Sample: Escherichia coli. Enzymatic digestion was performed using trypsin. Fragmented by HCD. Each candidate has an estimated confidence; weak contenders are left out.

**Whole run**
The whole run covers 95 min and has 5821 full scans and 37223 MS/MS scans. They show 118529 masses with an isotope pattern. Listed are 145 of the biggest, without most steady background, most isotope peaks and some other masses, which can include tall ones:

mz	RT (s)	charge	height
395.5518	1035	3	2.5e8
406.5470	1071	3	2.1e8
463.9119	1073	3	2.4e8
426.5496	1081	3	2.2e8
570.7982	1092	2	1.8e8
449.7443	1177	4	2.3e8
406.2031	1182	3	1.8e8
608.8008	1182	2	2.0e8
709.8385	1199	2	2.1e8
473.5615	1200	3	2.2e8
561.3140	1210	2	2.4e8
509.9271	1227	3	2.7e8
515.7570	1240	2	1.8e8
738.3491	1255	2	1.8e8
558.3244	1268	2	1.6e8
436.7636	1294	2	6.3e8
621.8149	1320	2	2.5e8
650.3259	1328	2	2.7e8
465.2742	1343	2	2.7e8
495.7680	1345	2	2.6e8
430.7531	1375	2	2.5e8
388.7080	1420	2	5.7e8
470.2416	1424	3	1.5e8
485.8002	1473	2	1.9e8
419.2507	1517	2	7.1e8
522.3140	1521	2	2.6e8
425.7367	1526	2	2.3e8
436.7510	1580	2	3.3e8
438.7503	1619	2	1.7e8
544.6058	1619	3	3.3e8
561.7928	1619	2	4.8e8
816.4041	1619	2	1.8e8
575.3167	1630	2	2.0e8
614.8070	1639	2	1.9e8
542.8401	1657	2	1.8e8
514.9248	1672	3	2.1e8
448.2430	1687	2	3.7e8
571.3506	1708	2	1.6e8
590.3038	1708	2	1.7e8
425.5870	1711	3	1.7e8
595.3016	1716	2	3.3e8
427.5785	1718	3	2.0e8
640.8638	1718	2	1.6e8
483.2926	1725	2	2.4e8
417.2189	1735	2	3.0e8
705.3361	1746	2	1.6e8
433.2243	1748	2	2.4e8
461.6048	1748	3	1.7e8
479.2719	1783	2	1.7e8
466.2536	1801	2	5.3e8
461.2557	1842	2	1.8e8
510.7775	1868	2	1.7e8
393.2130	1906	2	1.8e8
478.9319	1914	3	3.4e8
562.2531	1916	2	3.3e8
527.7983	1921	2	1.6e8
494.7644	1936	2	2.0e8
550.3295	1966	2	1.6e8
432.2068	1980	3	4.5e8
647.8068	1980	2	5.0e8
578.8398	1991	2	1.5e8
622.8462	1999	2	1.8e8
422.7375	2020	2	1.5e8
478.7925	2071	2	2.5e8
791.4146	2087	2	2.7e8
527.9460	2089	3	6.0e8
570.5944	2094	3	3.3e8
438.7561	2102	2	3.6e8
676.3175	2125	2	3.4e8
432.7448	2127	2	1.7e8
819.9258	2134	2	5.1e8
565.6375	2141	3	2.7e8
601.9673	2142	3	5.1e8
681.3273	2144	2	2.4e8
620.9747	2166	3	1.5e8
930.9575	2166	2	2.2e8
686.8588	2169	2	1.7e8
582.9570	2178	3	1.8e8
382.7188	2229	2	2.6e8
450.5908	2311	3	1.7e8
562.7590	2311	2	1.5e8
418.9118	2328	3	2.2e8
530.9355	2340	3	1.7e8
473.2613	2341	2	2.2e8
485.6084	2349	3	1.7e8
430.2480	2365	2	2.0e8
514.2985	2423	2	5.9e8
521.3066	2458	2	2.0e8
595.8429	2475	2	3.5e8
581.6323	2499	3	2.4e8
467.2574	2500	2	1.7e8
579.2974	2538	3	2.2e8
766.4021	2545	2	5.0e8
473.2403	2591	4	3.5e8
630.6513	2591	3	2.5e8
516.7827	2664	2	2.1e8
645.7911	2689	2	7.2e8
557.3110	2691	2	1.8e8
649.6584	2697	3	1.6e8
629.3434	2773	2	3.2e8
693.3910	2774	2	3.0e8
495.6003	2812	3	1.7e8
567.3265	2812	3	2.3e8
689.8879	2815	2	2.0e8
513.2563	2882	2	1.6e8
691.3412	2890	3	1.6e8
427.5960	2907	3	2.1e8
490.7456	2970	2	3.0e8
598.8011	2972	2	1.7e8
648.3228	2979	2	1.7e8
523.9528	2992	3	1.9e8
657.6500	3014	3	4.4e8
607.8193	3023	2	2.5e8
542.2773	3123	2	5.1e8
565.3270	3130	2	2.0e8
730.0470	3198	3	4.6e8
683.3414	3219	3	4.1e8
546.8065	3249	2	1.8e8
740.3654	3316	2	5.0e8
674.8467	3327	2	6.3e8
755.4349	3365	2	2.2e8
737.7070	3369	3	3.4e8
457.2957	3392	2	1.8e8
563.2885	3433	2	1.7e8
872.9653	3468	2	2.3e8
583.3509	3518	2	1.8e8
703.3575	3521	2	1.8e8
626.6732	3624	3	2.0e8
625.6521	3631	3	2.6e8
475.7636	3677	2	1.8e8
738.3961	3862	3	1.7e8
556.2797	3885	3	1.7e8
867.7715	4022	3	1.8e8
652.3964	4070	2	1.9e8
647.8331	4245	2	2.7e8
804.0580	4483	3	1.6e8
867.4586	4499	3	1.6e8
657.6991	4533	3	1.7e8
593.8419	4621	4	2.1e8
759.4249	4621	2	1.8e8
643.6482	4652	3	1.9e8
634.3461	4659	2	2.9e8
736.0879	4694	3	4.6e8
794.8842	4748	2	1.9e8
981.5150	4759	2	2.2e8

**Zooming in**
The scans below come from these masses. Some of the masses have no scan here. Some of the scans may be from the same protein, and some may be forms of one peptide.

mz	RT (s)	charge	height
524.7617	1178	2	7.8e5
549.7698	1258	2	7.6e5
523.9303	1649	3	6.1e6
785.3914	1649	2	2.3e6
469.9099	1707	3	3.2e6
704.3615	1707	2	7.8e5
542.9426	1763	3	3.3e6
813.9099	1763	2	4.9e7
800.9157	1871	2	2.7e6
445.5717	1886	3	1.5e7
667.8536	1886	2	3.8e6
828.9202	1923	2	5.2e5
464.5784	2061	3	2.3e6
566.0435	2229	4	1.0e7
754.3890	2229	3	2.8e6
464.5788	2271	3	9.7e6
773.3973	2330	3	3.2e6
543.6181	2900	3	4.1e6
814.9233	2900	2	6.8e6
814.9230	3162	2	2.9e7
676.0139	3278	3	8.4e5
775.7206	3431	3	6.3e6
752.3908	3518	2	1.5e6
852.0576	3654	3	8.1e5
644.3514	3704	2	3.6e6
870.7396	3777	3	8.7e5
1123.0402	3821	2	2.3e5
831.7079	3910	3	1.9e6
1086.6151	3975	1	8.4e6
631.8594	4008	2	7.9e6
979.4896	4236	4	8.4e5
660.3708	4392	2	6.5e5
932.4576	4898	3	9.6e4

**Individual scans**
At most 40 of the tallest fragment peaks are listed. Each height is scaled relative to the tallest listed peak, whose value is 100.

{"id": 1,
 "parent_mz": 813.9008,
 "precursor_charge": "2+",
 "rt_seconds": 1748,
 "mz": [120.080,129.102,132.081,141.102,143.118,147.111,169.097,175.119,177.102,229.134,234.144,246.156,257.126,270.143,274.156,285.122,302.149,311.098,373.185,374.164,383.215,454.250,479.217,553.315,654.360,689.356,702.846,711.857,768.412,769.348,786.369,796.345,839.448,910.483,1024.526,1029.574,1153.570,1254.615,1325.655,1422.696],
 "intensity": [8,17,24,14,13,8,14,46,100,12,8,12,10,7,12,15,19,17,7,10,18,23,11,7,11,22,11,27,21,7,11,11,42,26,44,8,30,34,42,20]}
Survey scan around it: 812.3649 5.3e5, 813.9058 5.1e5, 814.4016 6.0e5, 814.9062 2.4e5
Likeliest peptide: (cam)-FPATENAANTVAHAR, probability 85%
Source protein: Phospho-2-dehydro-3-deoxyheptonate aldolase, Phe-sensitive (aroG, P0AB92)
Identified fragments:
y1	175.119
y2	246.156
y3	383.215
y4	454.250
y5	553.315
y6	654.360
y7	768.412
y8	839.448
y9	910.483
y10	1024.526
y11	1153.570
y12	1254.615
y13	1325.655
y14	1422.696
y14++	711.857
b2	302.149
b3	373.185
y14-H2O++	702.846
a1	177.102
a2	274.156
int. PA-CO	141.102
int. PA	169.097
int. NAA	257.126
int. PAT	270.143
immonium F	120.080

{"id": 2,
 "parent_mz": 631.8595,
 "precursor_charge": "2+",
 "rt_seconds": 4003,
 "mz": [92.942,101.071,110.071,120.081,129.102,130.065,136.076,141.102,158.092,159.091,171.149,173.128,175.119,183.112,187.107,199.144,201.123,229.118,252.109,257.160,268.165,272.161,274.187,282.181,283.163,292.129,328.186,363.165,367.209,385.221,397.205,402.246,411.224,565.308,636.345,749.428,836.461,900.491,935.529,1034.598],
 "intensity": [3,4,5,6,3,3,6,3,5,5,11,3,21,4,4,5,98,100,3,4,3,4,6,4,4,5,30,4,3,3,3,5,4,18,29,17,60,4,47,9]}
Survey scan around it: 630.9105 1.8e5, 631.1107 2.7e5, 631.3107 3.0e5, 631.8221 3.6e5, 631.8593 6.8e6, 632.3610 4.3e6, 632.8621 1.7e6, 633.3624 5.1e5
Likeliest peptide: DLVVSLAYQVR, probability 99%
Source protein: FKBP-type peptidyl-prolyl cis-trans isomerase SlyD (slyD, P0A9L1)
Identified fragments:
y1	175.119
y2	274.187
y3	402.246
y4	565.308
y5	636.345
y6	749.428
y7	836.461
y8	935.529
y9	1034.598
b2	229.118
b3	328.186
y1-NH3	158.092
y2-NH3	257.160
y3-NH3	385.221
a2	201.123
int. VV-CO	171.149
int. VS	187.107
int. VV	199.144
int. SLA	272.161
int. YQ	292.129
int. AYQ	363.165
immonium Q	101.071
immonium Y	136.076

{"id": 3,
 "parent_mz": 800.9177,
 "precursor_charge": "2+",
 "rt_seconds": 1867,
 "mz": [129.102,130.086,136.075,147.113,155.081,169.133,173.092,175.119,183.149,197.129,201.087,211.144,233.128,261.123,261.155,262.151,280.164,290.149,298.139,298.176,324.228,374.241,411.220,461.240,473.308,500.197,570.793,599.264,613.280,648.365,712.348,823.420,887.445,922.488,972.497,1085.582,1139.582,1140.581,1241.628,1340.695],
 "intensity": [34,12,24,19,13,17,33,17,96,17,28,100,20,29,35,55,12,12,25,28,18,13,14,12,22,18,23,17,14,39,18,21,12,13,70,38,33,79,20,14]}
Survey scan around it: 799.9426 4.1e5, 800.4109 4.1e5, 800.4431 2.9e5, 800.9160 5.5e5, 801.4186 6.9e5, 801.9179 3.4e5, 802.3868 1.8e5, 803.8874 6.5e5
Likeliest peptide: YPVTPGVATHVTDSR selected as M+1, probability 40%
Source protein: Phospho-2-dehydro-3-deoxyheptonate aldolase, Trp-sensitive (aroH, P00887), if the peptide is right
Identified fragments:
y1	175.119
y2	262.151
y11	1139.582
b2	261.123
b4	461.240
a2	233.128
immonium Y	136.075
y11 M+1	1140.581

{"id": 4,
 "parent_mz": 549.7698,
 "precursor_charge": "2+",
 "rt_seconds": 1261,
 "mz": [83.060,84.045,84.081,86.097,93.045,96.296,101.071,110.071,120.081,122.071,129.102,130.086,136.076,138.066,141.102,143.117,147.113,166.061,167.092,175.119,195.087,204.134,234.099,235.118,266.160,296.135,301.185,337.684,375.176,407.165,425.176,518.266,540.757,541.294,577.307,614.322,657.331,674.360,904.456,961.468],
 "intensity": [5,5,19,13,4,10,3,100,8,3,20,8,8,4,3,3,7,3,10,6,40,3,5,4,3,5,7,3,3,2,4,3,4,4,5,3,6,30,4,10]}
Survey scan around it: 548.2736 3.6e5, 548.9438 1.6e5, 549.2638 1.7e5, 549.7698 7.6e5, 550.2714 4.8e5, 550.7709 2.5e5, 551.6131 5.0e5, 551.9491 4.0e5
Likeliest peptide: HGTEPPFTGR, probability 99%
Source protein: Peptide methionine sulfoxide reductase MsrB (msrB, P0A748)
Identified fragments:
y1	175.119
y5	577.307
y6	674.360
y6++	337.684
y8	904.456
y9	961.468
b2	195.087
b3	296.135
b4	425.176
y6-NH3	657.331
b4-H2O	407.165
a2	167.092
immonium E-H2O	84.045
immonium H	110.071
immonium F	120.081

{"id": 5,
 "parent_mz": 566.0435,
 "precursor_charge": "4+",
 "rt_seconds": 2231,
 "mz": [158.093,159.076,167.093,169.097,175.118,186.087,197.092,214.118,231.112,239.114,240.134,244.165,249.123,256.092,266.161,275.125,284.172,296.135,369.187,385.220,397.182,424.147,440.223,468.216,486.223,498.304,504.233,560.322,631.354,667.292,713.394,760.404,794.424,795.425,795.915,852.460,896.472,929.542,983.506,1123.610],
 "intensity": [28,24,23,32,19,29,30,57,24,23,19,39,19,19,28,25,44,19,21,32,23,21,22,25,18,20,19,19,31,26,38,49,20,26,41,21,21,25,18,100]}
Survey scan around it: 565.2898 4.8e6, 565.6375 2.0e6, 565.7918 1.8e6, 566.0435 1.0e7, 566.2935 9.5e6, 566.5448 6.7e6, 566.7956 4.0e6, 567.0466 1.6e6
Likeliest peptide: VNADGTLATTGHPEALGSALTHK, probability 90%
Source protein: Glutamate--cysteine ligase (gshA, Q8X900)
Identified fragments:
y2	284.172
y3	385.220
y4	498.304
y7	713.394
y11	1123.610
y15++	760.404
y16++	795.915
y17++	852.460
b2	214.118
y2-H2O	266.161
b2-NH3	197.092
int. TGH	296.135
int. TTGH	397.182

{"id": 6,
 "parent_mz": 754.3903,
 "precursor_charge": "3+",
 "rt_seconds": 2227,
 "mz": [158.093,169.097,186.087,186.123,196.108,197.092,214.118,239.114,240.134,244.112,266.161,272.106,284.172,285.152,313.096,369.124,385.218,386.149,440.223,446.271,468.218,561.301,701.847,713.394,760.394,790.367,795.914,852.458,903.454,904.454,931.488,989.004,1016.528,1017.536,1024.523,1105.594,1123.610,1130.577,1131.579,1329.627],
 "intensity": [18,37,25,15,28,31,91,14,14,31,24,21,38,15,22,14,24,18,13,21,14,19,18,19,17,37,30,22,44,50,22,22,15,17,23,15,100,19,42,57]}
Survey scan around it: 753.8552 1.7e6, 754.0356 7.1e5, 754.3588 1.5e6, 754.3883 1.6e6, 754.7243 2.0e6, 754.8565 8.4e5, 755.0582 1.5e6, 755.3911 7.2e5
Same neutral mass as scan 5, at another charge and at about the same time. Shared peaks include scan 5's b2, y2, y3, y7, y11, y15++, y16++ and y17++.
Likeliest peptide: VNADGTLATTGHPEALGSALTHK, probability 90%
Source protein: Glutamate--cysteine ligase (gshA, Q8X900)
Identified fragments:
y2	284.172
y3	385.218
y7	713.394
y11	1123.610
y15++	760.394
y16++	795.914
y17++	852.458
y19++	931.488
y20++	989.004
y21++	1024.523
b2	214.118
b3	285.152
y2-H2O	266.161
y11-H2O	1105.594
b2-H2O	196.108
b2-NH3	197.092
a2	186.123
int. NA-CO	158.093
int. NA	186.087
int. TH	239.114

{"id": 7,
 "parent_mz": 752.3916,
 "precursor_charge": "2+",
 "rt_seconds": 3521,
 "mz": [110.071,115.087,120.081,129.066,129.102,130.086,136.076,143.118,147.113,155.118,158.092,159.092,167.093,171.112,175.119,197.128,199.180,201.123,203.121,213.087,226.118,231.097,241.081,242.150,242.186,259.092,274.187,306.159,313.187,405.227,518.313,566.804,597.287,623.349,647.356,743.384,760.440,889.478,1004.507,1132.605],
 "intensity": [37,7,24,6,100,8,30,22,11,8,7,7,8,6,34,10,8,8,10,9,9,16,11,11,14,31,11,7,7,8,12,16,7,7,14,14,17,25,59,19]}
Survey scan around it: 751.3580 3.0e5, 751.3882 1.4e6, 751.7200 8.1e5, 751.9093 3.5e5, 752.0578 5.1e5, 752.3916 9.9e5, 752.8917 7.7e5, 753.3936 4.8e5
Likeliest peptide: EELKDELEIVMR, probability 99%
Source protein: Phospho-2-dehydro-3-deoxyheptonate aldolase, Phe-sensitive (aroG, P0AB92)
Identified fragments:
y1	175.119
y2	306.159
y3	405.227
y4	518.313
y5	647.356
y6	760.440
y7	889.478
y8	1004.507
y9	1132.605
y9++	566.804
y10++	623.349
b2	259.092
y1-NH3	158.092
b2-H2O	241.081
b5-H2O	597.287
a2	231.097
precursor-H2O++	743.384
int. LK	242.186

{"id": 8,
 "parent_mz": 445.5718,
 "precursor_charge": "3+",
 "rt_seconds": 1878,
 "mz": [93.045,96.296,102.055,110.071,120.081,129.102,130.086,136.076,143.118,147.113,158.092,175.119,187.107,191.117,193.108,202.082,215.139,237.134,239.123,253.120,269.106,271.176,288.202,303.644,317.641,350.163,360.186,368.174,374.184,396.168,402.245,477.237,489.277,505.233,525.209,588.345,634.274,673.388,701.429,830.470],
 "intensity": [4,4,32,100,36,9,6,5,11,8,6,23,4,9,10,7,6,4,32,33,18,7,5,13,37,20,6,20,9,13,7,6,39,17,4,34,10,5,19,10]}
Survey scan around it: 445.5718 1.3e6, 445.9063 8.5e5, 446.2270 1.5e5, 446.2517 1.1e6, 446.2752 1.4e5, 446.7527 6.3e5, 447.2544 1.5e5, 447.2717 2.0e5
Likeliest peptide: HMVHELVSNLR, probability 99%
Source protein: Triosephosphate isomerase (tpiA, P0A860)
Identified fragments:
y1	175.119
y2	288.202
y3	402.245
y4	489.277
y5	588.345
y6	701.429
y7	830.470
b2	269.106
b3	368.174
b4	505.233
b4++	253.120
b5	634.274
b5++	317.641
b6++	374.184
y1-NH3	158.092
y2-NH3	271.176
b3-H2O	350.163
a4	477.237
int. VS	187.107
int. SN	202.082
int. VH	237.134
immonium E	102.055
immonium H	110.071

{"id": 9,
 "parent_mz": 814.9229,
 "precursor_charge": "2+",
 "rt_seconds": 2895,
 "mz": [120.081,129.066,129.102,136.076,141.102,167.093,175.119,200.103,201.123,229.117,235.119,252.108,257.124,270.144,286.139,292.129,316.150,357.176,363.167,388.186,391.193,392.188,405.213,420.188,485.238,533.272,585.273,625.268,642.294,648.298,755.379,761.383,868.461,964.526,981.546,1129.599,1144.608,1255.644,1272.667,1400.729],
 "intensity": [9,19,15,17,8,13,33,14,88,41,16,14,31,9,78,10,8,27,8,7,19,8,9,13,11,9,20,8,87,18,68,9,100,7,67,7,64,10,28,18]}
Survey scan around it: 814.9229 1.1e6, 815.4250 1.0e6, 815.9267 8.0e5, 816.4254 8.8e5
Likeliest peptide: DIGAQYIIIGH(cam)SER, probability 90%
Source protein: Triosephosphate isomerase (tpiA, P0A860)
Identified fragments:
y1	175.119
y3	391.193
y4	585.273
y5	642.294
y6	755.379
y7	868.461
y8	981.546
y9	1144.608
y10	1272.667
y12	1400.729
b2	229.117
b3	286.139
b4	357.176
b5	485.238
b6	648.298
b7	761.383
y5-NH3	625.268
y8-NH3	964.526
y10-NH3	1255.644
a2	201.123
int. GA	129.066
int. AQ	200.103
int. GH(cam)	252.108
int. GAQ	257.124
int. QY	292.129
int. AQY	363.167
int. QYI	405.213
int. GAQY	420.188
immonium Y	136.076

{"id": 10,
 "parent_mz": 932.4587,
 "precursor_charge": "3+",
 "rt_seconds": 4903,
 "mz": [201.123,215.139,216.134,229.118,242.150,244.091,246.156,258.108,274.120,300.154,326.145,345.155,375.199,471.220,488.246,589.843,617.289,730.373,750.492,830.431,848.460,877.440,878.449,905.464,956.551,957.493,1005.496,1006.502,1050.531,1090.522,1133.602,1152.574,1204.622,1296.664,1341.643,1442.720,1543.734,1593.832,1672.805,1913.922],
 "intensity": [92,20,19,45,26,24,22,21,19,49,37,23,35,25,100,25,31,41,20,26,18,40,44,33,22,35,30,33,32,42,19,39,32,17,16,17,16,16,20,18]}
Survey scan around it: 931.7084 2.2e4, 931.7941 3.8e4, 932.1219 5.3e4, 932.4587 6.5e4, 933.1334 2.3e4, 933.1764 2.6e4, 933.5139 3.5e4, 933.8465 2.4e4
Likeliest peptide: GGAGTFGFSVLQETTHLMENLLDEAR selected as M+2, probability 55%
Source protein: Chemotaxis protein CheA (cheA, P07363), if the peptide is right
Identified fragments:
y2	246.156
y3	375.199
y7	830.431
y9	1090.522
y17++	1006.502
b22++	1152.574
b5-H2O	326.145

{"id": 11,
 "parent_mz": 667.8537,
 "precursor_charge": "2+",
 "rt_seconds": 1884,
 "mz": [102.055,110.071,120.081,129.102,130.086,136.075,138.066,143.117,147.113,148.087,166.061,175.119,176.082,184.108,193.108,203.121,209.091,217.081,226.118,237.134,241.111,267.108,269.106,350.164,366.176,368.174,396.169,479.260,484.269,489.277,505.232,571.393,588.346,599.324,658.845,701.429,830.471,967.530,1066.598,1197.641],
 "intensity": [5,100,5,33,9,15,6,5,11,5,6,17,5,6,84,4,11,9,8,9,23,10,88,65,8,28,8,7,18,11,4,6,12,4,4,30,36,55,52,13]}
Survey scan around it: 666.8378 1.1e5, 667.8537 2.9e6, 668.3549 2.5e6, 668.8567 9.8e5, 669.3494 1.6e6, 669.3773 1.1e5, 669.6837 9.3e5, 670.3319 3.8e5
Same neutral mass as scan 8, in a different charge state and at about the same time. The peaks in common include scan 8's b2, b3, b4, y1, y4, y5, y6 and y7.
Likeliest peptide: HMVHELVSNLR, probability 99%
Source protein: Triosephosphate isomerase (tpiA, P0A860)
Identified fragments:
y1	175.119
y4	489.277
y5	588.346
y6	701.429
y7	830.471
y8	967.530
y8++	484.269
y9	1066.598
y10	1197.641
y10++	599.324
b2	269.106
b3	368.174
b4	505.232
b3-H2O	350.164
a2	241.111
precursor-H2O++	658.845
int. VH	237.134
int. HE	267.108
int. VHE	366.176
int. VHEL	479.260
immonium E	102.055
immonium H	110.071

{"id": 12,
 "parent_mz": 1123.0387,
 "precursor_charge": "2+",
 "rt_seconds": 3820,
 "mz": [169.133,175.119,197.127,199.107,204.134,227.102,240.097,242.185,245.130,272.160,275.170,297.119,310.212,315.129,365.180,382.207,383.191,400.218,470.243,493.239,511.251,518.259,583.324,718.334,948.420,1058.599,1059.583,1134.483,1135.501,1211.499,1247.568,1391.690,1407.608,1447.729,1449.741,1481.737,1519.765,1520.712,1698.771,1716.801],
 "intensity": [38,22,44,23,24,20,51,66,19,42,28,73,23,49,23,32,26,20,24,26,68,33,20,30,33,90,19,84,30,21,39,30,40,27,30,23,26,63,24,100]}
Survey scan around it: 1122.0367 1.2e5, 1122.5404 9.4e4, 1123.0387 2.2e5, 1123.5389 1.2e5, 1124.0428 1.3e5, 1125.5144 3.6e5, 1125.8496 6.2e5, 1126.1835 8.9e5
Likeliest peptide: EQGLTPVLC(cam)IGETEAENEAGK, probability 99%
Source protein: Triosephosphate isomerase (tpiA, P0A860)
Identified fragments:
y2	204.134
y3	275.170
y5	518.259
y7	718.334
y9	948.420
y11	1134.483
y12	1247.568
y13	1407.608
y14	1520.712
y16	1716.801
b3	315.129
y16-H2O	1698.771
b2-H2O	240.097
b3-H2O	297.119
b5-H2O	511.251
int. PV-CO	169.133
int. PV	197.127
int. TP	199.107
int. GLT	272.160
int. PVL	310.212
int. QGLT	400.218
int. PVLC(cam)	470.243
int. PVLC(cam)I	583.324

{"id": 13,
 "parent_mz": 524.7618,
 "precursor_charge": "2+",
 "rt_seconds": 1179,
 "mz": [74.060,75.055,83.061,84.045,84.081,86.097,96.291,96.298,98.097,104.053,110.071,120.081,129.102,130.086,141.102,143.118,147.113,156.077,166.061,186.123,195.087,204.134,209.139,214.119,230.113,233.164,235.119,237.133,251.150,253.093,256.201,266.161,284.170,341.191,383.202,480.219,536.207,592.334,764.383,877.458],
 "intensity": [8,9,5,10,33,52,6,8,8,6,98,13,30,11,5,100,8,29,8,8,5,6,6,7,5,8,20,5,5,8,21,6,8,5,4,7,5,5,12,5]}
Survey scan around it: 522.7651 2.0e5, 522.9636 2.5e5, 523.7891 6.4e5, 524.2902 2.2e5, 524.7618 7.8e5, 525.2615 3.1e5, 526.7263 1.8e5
Likeliest peptide: no confident match

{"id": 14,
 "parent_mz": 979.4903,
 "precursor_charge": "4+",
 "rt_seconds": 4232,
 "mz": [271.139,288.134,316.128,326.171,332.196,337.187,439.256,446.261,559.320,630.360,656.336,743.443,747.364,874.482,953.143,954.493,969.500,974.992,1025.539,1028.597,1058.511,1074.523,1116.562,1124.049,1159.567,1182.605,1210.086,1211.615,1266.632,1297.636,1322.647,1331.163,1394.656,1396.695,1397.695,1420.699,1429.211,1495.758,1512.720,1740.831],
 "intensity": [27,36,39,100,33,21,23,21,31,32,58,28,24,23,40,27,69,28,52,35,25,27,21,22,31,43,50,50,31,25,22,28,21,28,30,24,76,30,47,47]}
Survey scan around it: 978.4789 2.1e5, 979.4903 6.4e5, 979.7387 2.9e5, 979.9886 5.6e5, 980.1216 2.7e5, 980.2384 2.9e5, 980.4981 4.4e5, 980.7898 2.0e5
Likeliest peptide: FLAETDQGPVPVEITAVEDDH(cam)VVVDGNHMLAGQNLK, probability 30%
Source protein: FKBP-type peptidyl-prolyl cis-trans isomerase SlyD (slyD, P0A9L1), if the peptide is right
Identified fragments:
y5	559.320
y6	630.360
y7	743.443
y8	874.482
y11	1182.605
y12	1297.636
y13	1396.695
y14	1495.758
y19++	1074.523
y20++	1124.049
y21++	1159.567
y22++	1210.086
y23++	1266.632
y24++	1331.163
y26++	1429.211
y26+++	953.143
b3	332.196
b10	1058.511
y24-NH3++	1322.647
y26-NH3++	1420.699
b28-NH3++	1512.720
precursor-H2O++++	974.992
int. PVE	326.171
int. PVEI	439.256
y13 M+1	1397.695

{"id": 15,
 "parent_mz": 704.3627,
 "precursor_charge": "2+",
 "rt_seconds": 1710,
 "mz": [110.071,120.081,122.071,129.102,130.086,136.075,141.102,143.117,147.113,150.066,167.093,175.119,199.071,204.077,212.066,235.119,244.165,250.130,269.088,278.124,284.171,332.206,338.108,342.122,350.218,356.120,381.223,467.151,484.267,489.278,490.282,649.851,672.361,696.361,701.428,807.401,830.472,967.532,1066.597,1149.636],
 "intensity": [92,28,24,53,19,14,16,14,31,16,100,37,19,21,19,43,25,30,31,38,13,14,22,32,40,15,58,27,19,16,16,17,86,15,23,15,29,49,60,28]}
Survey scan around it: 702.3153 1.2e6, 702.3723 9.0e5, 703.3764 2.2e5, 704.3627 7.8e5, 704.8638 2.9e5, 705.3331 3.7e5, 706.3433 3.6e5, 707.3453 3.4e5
Against scan 8, this peptide measures about 73.02 Da heavier. Shared peaks include scan 8's y1, y4, y6 and y7. Moved by the same mass: scan 8's b2 to 342.122.
Likeliest peptide: H(cam)M(ox)VHELVSNLR, probability 55% or (cam)-HM(ox)VHELVSNLR, probability 35%
Same sequence; the site is what is uncertain.
Source protein: Triosephosphate isomerase (tpiA, P0A860)
Identified fragments for the first candidate:
y1	175.119
y4	489.278
y6	701.428
y7	830.472
y8	967.532
y8++	484.267
y9	1066.597
b2	342.122
y10-CH4SO	1149.636
b2-CH4SO	278.124
a1	167.093
precursor-CH4SO++	672.361
immonium H	110.071

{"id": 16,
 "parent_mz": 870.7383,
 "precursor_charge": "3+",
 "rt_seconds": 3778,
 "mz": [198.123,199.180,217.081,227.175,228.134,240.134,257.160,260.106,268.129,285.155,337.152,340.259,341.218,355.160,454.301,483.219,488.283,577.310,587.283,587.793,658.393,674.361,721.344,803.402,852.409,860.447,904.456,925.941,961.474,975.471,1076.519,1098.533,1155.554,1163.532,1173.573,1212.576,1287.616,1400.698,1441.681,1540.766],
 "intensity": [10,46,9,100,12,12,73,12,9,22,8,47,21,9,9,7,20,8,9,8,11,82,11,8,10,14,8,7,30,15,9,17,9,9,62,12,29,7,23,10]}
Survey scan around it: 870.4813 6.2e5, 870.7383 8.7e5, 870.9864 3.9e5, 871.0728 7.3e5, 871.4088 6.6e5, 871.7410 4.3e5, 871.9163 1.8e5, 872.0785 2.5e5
Compared with scan 4, the neutral mass is about 1511.67 Da heavier. The peaks in common include that scan's y5, y6, y8 and y9.
Likeliest peptide: (cam)-NLSEMQFYVTQNHGTEPPFTGR, probability 65%
Source protein: Peptide methionine sulfoxide reductase MsrB (msrB, P0A748), if the peptide is right
Identified fragments:
y5	577.310
y6	674.361
y7	803.402
y8	904.456
y9	961.474
y10	1098.533
y11	1212.576
y13	1441.681
y13++	721.344
y15++	852.409
y16++	925.941
y20++	1163.532
b2	285.155
b2-NH3	268.129
b3-NH3	355.160
b4-H2O	483.219
a2	257.160
int. SE	217.081
int. MQ	260.106

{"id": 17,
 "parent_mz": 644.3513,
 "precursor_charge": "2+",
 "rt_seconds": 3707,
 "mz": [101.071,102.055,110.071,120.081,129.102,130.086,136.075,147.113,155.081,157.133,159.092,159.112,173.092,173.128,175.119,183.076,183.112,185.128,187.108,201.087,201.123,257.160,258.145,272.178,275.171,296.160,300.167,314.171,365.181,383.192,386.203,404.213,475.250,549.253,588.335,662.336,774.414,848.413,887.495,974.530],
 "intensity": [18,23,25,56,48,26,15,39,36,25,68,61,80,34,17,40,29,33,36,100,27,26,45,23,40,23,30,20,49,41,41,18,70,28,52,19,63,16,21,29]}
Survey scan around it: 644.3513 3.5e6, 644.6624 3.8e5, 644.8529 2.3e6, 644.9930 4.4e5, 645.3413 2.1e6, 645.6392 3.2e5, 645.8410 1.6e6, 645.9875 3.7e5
Likeliest peptide: EALSLWLAEQK, probability 99%
Source protein: Uncharacterized protein YebG (yebG, P0ACZ1)
Identified fragments:
y1	147.113
y2	275.171
y3	404.213
y4	475.250
y5	588.335
y6	774.414
y7	887.495
y8	974.530
b2	201.087
b3	314.171
y1-H2O	129.102
y1-NH3	130.086
y2-H2O	257.160
y2-NH3	258.145
y3-H2O	386.203
b2-H2O	183.076
b3-H2O	296.160
b4-H2O	383.192
a1	102.055
a2	173.092
int. AL-CO	157.133
int. LS-CO	173.128
int. LS-H2O	183.112
int. AL	185.128
int. LS	201.123
immonium Q	101.071
immonium W	159.092

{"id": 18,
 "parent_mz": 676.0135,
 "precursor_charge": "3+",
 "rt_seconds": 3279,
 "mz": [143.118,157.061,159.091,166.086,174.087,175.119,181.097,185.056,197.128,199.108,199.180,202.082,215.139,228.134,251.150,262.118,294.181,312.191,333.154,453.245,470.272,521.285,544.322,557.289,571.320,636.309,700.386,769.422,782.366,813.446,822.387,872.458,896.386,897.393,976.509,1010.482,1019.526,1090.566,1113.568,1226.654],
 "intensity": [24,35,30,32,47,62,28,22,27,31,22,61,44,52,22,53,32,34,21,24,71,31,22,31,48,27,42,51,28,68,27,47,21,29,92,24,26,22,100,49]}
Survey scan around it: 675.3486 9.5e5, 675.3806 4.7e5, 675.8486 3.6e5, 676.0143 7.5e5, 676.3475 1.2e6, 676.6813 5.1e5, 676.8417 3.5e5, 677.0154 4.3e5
Likeliest peptide: NSGTEPTIIHYLETPPTR, probability 99%
Source protein: Arsenate reductase (arsC, P0AB96)
Identified fragments:
y1	175.119
y4	470.272
y5	571.320
y7	813.446
y8	976.509
y9	1113.568
y9++	557.289
y10	1226.654
y13++	769.422
b2	202.082
y4-NH3	453.245
b2-NH3	185.056
b8-H2O	782.366
a2	174.087
int. PT-H2O	181.097
int. TI-H2O	197.128
int. PT	199.108
int. TI	215.139
int. IH	251.150
int. PTI-H2O	294.181
int. PTI	312.191

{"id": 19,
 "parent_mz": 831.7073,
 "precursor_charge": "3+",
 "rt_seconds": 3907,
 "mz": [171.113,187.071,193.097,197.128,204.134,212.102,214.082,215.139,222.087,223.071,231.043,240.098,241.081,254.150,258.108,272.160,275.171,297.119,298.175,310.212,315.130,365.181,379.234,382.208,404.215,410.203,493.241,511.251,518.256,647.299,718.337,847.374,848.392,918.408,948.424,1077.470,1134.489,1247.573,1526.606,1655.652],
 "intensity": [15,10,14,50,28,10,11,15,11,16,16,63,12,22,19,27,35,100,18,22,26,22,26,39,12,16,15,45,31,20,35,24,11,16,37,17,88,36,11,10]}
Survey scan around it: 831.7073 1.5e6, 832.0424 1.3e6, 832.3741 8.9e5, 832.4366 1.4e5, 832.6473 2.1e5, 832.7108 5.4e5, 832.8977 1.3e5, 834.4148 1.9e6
Against scan 12, this peptide measures about 248.04 Da heavier. The peaks in common include that scan's b3, y2, y3, y5, y7, y9, y11 and y12. Moved by the same mass: scan 12's y13 to 1655.652.
Likeliest peptide: EQGLTPVLC(gsh)IGETEAENEAGK, probability 90%
Source protein: Triosephosphate isomerase (tpiA, P0A860)
Identified fragments:
y2	204.134
y3	275.171
y4	404.215
y5	518.256
y6	647.299
y7	718.337
y8	847.374
y9	948.424
y10	1077.470
y11	1134.489
y12	1247.573
y13	1655.652
b2	258.108
b3	315.130
b2-H2O	240.098
b2-NH3	241.081
b3-H2O	297.119
b4-H2O	410.203
b5-H2O	511.251
int. GL	171.113
int. GE	187.071
int. PV	197.128
int. LT	215.139
int. GLT-H2O	254.150
int. GLT	272.160
int. TPV	298.175
int. PVL	310.212

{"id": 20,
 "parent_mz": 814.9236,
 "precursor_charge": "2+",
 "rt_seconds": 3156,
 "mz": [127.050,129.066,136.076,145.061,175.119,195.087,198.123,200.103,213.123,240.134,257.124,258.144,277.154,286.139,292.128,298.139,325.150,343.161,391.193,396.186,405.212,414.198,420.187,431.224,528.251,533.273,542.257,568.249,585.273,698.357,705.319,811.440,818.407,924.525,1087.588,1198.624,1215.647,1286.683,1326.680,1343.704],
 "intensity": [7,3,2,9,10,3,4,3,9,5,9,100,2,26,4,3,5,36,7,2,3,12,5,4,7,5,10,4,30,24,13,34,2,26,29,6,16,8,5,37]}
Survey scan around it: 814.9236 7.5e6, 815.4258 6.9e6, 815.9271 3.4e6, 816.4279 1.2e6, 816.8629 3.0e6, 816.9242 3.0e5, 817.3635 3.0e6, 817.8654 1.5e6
Likeliest peptide: (cam)-DIGAQYIIIGHSER, probability 70%
Source protein: Triosephosphate isomerase (tpiA, P0A860), if the peptide is right
Identified fragments:
y1	175.119
y3	391.193
y4	528.251
y5	585.273
y6	698.357
y7	811.440
y8	924.525
y9	1087.588
y10	1215.647
y11	1286.683
y12	1343.704
b2	286.139
b3	343.161
b4	414.198
b5	542.257
b6	705.319
b7	818.407
y5-NH3	568.249
y10-NH3	1198.624
y12-NH3	1326.680
b3-H2O	325.150
b4-H2O	396.186
a1	145.061
a2	258.144
int. GA	129.066
int. GH	195.087
int. AQ	200.103
int. GAQ	257.124
int. YI	277.154
int. QY	292.128
int. QYI	405.212
int. GAQY	420.187
immonium Y	136.076

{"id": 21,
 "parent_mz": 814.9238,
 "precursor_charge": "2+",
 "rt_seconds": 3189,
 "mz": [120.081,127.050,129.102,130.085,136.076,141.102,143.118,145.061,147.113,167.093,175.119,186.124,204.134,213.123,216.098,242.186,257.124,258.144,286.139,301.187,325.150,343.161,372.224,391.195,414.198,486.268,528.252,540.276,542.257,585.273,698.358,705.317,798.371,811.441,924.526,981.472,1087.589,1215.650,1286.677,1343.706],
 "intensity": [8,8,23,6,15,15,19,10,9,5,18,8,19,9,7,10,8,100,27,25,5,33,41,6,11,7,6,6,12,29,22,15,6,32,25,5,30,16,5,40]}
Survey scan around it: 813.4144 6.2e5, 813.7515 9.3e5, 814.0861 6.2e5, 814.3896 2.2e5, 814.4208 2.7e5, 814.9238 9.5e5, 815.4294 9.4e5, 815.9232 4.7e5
Likeliest peptide: (cam)-DIGAQYIIIGHSER, probability 65% or D(cam)IGAQYIIIGHSER, probability 5%
Same sequence; the site is what is uncertain.
Source protein: Triosephosphate isomerase (tpiA, P0A860), if the peptide is right
Identified fragments for the first candidate:
y1	175.119
y3	391.195
y4	528.252
y5	585.273
y6	698.358
y7	811.441
y8	924.526
y9	1087.589
y10	1215.650
y11	1286.677
y12	1343.706
b2	286.139
b3	343.161
b4	414.198
b5	542.257
b6	705.317
b3-H2O	325.150
a1	145.061
a2	258.144
int. GAQ	257.124
immonium Y	136.076

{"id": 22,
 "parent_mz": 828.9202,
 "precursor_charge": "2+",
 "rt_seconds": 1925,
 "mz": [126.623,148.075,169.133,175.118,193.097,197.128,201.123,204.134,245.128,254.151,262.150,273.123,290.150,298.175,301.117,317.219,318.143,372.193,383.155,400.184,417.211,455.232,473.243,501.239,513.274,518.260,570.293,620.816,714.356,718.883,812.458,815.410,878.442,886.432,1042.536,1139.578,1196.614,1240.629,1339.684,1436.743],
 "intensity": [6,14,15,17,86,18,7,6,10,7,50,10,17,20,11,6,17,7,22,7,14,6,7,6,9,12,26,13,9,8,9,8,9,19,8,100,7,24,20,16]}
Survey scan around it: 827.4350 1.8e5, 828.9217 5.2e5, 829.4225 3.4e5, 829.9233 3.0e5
Likeliest peptide: (cam)-YPVTPGVATHVTDSR, probability 80%
Source protein: Phospho-2-dehydro-3-deoxyheptonate aldolase, Trp-sensitive (aroH, P00887), if the peptide is right
Identified fragments:
y1	175.118
y2	262.150
y6	714.356
y7	815.410
y8	886.432
y10	1042.536
y11	1139.578
y11++	570.293
y12	1240.629
y12++	620.816
y13	1339.684
y14	1436.743
y14++	718.883
b2	318.143
b3	417.211
b4	518.260
y2-NH3	245.128
a1	193.097
a2	290.150
int. PV-CO	169.133
int. PV	197.128
int. VT	201.123
int. PGV	254.151
int. PVT	298.175

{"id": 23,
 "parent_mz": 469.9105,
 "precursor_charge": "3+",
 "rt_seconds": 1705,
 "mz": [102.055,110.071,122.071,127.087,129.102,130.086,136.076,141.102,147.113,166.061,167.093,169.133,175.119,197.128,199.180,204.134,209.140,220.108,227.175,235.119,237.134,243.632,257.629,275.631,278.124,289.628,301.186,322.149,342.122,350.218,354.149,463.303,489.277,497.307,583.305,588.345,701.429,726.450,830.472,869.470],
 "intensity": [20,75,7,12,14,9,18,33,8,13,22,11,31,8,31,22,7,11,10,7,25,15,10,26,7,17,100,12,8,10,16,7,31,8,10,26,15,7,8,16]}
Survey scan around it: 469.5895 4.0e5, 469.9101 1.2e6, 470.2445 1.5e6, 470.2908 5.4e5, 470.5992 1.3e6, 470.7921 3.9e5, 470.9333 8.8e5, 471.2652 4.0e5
Likeliest peptide: H(cam)M(ox)VHELVSNLR, probability 50% or (cam)-HM(ox)VHELVSNLR, probability 40%
Same sequence; the site is what is uncertain.
Source protein: Triosephosphate isomerase (tpiA, P0A860)
Identified fragments for the first candidate:
y1	175.119
y4	489.277
y5	588.345
y6	701.429
y7	830.472
b2	342.122
b4++	289.628
b5++	354.149
b2-CH4SO	278.124
a1	167.093
immonium E	102.055
immonium H	110.071

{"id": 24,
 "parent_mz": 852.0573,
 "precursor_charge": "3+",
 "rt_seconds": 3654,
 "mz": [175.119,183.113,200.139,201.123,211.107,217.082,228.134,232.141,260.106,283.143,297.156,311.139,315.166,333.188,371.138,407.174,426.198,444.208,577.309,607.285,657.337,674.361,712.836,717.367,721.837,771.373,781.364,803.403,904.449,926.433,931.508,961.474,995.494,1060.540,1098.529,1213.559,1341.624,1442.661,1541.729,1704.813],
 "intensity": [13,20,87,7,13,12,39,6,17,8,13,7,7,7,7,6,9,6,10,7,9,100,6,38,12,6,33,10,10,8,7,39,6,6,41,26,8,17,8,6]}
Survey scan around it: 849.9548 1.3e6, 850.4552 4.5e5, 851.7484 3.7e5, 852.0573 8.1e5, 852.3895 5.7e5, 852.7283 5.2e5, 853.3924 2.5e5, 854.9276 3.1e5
Relative to scan 4, this peptide measures about 1455.63 Da heavier. The peaks in common include that scan's y1, y5, y6, y8 and y9.
Likeliest peptide: NLSEMQFYVTQN(deam)HGTEPPFTGR, probability 99%
Source protein: Peptide methionine sulfoxide reductase MsrB (msrB, P0A748)
Identified fragments:
y1	175.119
y2	232.141
y3	333.188
y5	577.309
y6	674.361
y7	803.403
y8	904.449
y9	961.474
y10	1098.529
y11++	607.285
y13	1442.661
y13++	721.837
y14	1541.729
y14++	771.373
y15	1704.813
y16++	926.433
b2	228.134
b3	315.166
b4	444.208
b10	1213.559
b11	1341.624
y6-NH3	657.337
y13-H2O++	712.836
b2-NH3	211.107
b3-H2O	297.156
b4-H2O	426.198
a2	200.139
int. LS-H2O	183.113
int. LS	201.123
int. SE	217.082
int. MQ	260.106
int. FY-CO	283.143
int. FY	311.139
int. MQF	407.174

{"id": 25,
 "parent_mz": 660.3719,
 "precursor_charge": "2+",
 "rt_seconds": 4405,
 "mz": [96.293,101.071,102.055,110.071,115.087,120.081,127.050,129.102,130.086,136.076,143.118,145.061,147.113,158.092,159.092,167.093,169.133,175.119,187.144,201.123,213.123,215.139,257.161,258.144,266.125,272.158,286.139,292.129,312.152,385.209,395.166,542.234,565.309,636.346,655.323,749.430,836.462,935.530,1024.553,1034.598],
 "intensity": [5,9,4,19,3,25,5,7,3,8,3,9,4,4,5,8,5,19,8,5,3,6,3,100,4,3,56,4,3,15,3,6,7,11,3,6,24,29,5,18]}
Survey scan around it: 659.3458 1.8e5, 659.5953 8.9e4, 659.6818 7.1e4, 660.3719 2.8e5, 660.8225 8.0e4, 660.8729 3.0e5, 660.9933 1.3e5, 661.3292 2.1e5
Compared with scan 2, the neutral mass is about 57.02 Da heavier. The peaks in common include scan 2's y1, y4, y5, y6, y7, y8 and y9. Moved by the same mass: scan 2's b2 to 286.139, b3 to 385.209.
Likeliest peptide: (cam)-DLVVSLAYQVR, probability 65% or D(cam)LVVSLAYQVR, probability 5%
Same sequence; the site is what is uncertain.
Source protein: FKBP-type peptidyl-prolyl cis-trans isomerase SlyD (slyD, P0A9L1), if the peptide is right
Identified fragments for the first candidate:
y1	175.119
y4	565.309
y5	636.346
y6	749.430
y7	836.462
y8	935.530
y9	1034.598
b2	286.139
b3	385.209
y1-NH3	158.092
y2-NH3	257.161
a1	145.061
a2	258.144
int. SL	201.123
int. SLA	272.158
int. YQ	292.129
immonium Q	101.071
immonium Y	136.076

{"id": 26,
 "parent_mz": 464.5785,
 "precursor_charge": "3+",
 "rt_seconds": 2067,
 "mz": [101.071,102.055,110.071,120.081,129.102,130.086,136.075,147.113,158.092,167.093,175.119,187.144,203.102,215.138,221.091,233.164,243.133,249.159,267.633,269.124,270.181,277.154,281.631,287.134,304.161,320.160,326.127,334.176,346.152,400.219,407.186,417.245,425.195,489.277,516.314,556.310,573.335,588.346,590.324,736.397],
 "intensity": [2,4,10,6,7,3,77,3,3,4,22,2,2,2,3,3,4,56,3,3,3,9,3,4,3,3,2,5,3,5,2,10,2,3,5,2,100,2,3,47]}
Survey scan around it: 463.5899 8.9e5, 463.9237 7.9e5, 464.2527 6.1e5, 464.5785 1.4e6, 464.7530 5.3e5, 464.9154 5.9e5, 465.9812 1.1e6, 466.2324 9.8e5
Likeliest peptide: H(cam)MVHELVSNLR, probability 25% or (cam)-HMVHELVSNLR, probability 10% or HM(cam)VHELVSNLR, probability 5%
Same sequence; the site is what is uncertain.
Source protein: Triosephosphate isomerase (tpiA, P0A860), if the peptide is right
Identified fragments for the first candidate:
y1	175.119
y4	489.277
y5	588.346
b2	326.127
b3	425.195
b4++	281.631
b5++	346.152
y1-NH3	158.092
b3-H2O	407.186
a1	167.093
immonium E	102.055
immonium H	110.071

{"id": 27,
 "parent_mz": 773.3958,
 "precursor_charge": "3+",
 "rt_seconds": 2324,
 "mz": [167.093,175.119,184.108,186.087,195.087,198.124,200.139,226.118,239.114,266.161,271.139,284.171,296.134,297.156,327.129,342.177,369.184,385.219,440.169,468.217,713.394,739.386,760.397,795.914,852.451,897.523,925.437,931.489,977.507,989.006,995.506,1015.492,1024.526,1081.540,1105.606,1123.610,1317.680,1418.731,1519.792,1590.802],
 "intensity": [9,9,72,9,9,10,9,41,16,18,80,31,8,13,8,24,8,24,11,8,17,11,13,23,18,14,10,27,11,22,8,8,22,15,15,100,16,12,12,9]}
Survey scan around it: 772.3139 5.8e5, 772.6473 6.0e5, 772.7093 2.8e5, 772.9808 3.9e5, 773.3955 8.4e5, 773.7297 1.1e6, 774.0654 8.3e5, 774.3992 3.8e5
Compared with scan 6, the neutral mass is about 57.02 Da heavier. The peaks in common include that scan's y7, y11, y15++, y16++, y17++, y19++, y20++ and y21++. Shifted by that mass: that scan's b2 to 271.139, b3 to 342.177.
Likeliest peptide: (cam)-VNADGTLATTGHPEALGSALTHK, probability 80%
Source protein: Glutamate--cysteine ligase (gshA, Q8X900), if the peptide is right
Identified fragments:
y2	284.171
y3	385.219
y7	713.394
y9	897.523
y11	1123.610
y13	1317.680
y14	1418.731
y15	1519.792
y15++	760.397
y16	1590.802
y16++	795.914
y17++	852.451
y19++	931.489
y20++	989.006
y21++	1024.526
y22++	1081.540
b2	271.139
b3	342.177
y2-H2O	266.161
y3-H2O++	184.108
y11-H2O	1105.606
int. GH-CO	167.093
int. NA	186.087
int. GH	195.087
int. TH	239.114
int. TGH	296.134

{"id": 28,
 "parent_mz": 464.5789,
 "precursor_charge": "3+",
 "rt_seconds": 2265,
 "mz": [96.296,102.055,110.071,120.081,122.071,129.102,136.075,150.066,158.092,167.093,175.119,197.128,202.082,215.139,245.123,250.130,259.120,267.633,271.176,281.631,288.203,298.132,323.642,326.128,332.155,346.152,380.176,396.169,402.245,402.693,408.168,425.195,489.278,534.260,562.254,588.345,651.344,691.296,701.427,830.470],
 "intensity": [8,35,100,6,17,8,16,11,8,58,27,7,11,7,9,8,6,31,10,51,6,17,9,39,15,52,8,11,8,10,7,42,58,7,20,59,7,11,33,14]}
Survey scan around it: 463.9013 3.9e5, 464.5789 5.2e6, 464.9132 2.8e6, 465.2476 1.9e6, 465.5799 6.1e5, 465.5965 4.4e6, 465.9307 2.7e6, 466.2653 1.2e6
Against scan 8, the neutral mass is about 57.02 Da heavier. Shared peaks include that scan's y1, y2, y3, y4, y5, y6 and y7. Moved by the same mass, divided by the ion's charge: that scan's b2 to 326.128, b3 to 425.195, b4 to 562.254, b4++ to 281.631, b5 to 691.296.
Likeliest peptide: (cam)-HMVHELVSNLR, probability 55% or H(cam)MVHELVSNLR, probability 20%
Same sequence; the site is what is uncertain.
Source protein: Triosephosphate isomerase (tpiA, P0A860), if the peptide is right
Identified fragments for the first candidate:
y1	175.119
y2	288.203
y3	402.245
y4	489.278
y5	588.345
y6	701.427
y7	830.470
b2	326.128
b3	425.195
b4	562.254
b4++	281.631
b5	691.296
b5++	346.152
b6++	402.693
y1-NH3	158.092
y2-NH3	271.176
a1	167.093
a2	298.132
a4	534.260
int. SN	202.082
immonium E	102.055
immonium H	110.071

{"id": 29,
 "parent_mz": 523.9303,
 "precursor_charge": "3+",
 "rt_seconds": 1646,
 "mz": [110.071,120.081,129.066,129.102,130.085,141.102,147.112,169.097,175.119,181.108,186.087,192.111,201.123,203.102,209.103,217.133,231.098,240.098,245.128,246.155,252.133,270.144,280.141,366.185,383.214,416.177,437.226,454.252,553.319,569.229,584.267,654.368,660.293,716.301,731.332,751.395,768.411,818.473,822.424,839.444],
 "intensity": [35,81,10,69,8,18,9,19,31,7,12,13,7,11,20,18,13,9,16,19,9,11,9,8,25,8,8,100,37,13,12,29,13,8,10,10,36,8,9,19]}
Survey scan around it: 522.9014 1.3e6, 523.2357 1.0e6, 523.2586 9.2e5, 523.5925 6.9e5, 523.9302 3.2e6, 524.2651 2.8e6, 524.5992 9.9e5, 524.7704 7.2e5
Against scan 1, the neutral mass is about 57.02 Da lighter. The peaks in common include scan 1's y1, y2, y3, y4, y5, y6, y7 and y8. Shifted by that mass: that scan's b2 to 245.128.
Likeliest peptide: FPATENAANTVAHAR, probability 99%
Source protein: Phospho-2-dehydro-3-deoxyheptonate aldolase, Phe-sensitive (aroG, P0AB92)
Identified fragments:
y1	175.119
y2	246.155
y3	383.214
y3++	192.111
y4	454.252
y5	553.319
y6	654.368
y7	768.411
y8	839.444
b2	245.128
b6	660.293
b7	731.332
y3-NH3	366.185
y4-NH3	437.226
y8-NH3	822.424
a2	217.133
int. PA-CO	141.102
int. PA	169.097
int. AH-CO	181.108
int. NA	186.087
int. TV	201.123
int. TE-CO	203.102
int. AH	209.103
int. TE	231.098
int. PAT-H2O	252.133
int. PAT	270.144
int. AHA	280.141
int. ATEN	416.177
int. PATENA	584.267
immonium H	110.071
immonium F	120.081

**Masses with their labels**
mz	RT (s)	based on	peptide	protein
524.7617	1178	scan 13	unknown	-
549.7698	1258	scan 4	HGTEPPFTGR	msrB
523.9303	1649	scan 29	FPATENAANTVAHAR	aroG
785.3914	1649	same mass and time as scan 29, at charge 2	FPATENAANTVAHAR	aroG
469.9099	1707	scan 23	H(cam)M(ox)VHELVSNLR (site uncertain)	tpiA
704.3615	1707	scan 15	H(cam)M(ox)VHELVSNLR (site uncertain)	tpiA
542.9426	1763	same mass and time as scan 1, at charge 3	(cam)-FPATENAANTVAHAR	aroG
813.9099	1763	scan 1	(cam)-FPATENAANTVAHAR	aroG
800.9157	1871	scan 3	YPVTPGVATHVTDSR selected as M+1 (only a guess)	aroH, if the peptide is right
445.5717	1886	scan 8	HMVHELVSNLR	tpiA
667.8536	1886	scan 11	HMVHELVSNLR	tpiA
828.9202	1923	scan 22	(cam)-YPVTPGVATHVTDSR (uncertain)	aroH, if the peptide is right
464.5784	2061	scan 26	H(cam)MVHELVSNLR (only a guess)	tpiA, if the peptide is right
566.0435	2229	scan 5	VNADGTLATTGHPEALGSALTHK	gshA
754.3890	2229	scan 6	VNADGTLATTGHPEALGSALTHK	gshA
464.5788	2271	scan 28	(cam)-HMVHELVSNLR (uncertain)	tpiA, if the peptide is right
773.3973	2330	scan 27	(cam)-VNADGTLATTGHPEALGSALTHK (uncertain)	gshA, if the peptide is right
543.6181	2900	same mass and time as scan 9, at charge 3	DIGAQYIIIGH(cam)SER	tpiA
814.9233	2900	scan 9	DIGAQYIIIGH(cam)SER	tpiA
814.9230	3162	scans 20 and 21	(cam)-DIGAQYIIIGHSER (uncertain)	tpiA, if the peptide is right
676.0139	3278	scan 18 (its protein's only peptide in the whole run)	NSGTEPTIIHYLETPPTR	arsC (rests on one peptide)
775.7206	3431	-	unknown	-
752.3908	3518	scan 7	EELKDELEIVMR	aroG
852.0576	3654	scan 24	NLSEMQFYVTQN(deam)HGTEPPFTGR	msrB
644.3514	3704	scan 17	EALSLWLAEQK	yebG
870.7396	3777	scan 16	(cam)-NLSEMQFYVTQNHGTEPPFTGR (uncertain)	msrB, if the peptide is right
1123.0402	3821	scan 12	EQGLTPVLC(cam)IGETEAENEAGK	tpiA
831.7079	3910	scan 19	EQGLTPVLC(gsh)IGETEAENEAGK	tpiA
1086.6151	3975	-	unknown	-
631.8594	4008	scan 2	DLVVSLAYQVR	slyD
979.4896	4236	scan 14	FLAETDQGPVPVEITAVEDDH(cam)VVVDGNHMLAGQNLK (only a guess)	slyD, if the peptide is right
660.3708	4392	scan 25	(cam)-DLVVSLAYQVR (uncertain)	slyD, if the peptide is right
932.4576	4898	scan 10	GGAGTFGFSVLQETTHLMENLLDEAR selected as M+2 (uncertain)	cheA, if the peptide is right

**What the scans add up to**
- Scans 1, 7 and 29: 2 peptides of Phospho-2-dehydro-3-deoxyheptonate aldolase, Phe-sensitive (aroG, P0AB92). These scans cover residues 26-40 and 81-92 of its 350 residues.
- Scans 4 and 24: 2 peptides of Peptide methionine sulfoxide reductase MsrB (msrB, P0A748). These scans cover residues 13-34 of its 137 residues. Scan 16 may belong here too.
- Scans 8, 9, 11, 12, 15, 19 and 23: 3 peptides of Triosephosphate isomerase (tpiA, P0A860). These scans cover residues 17-27, 85-98 and 118-138 of its 255 residues. Scans 20, 21, 26 and 28 may belong here too.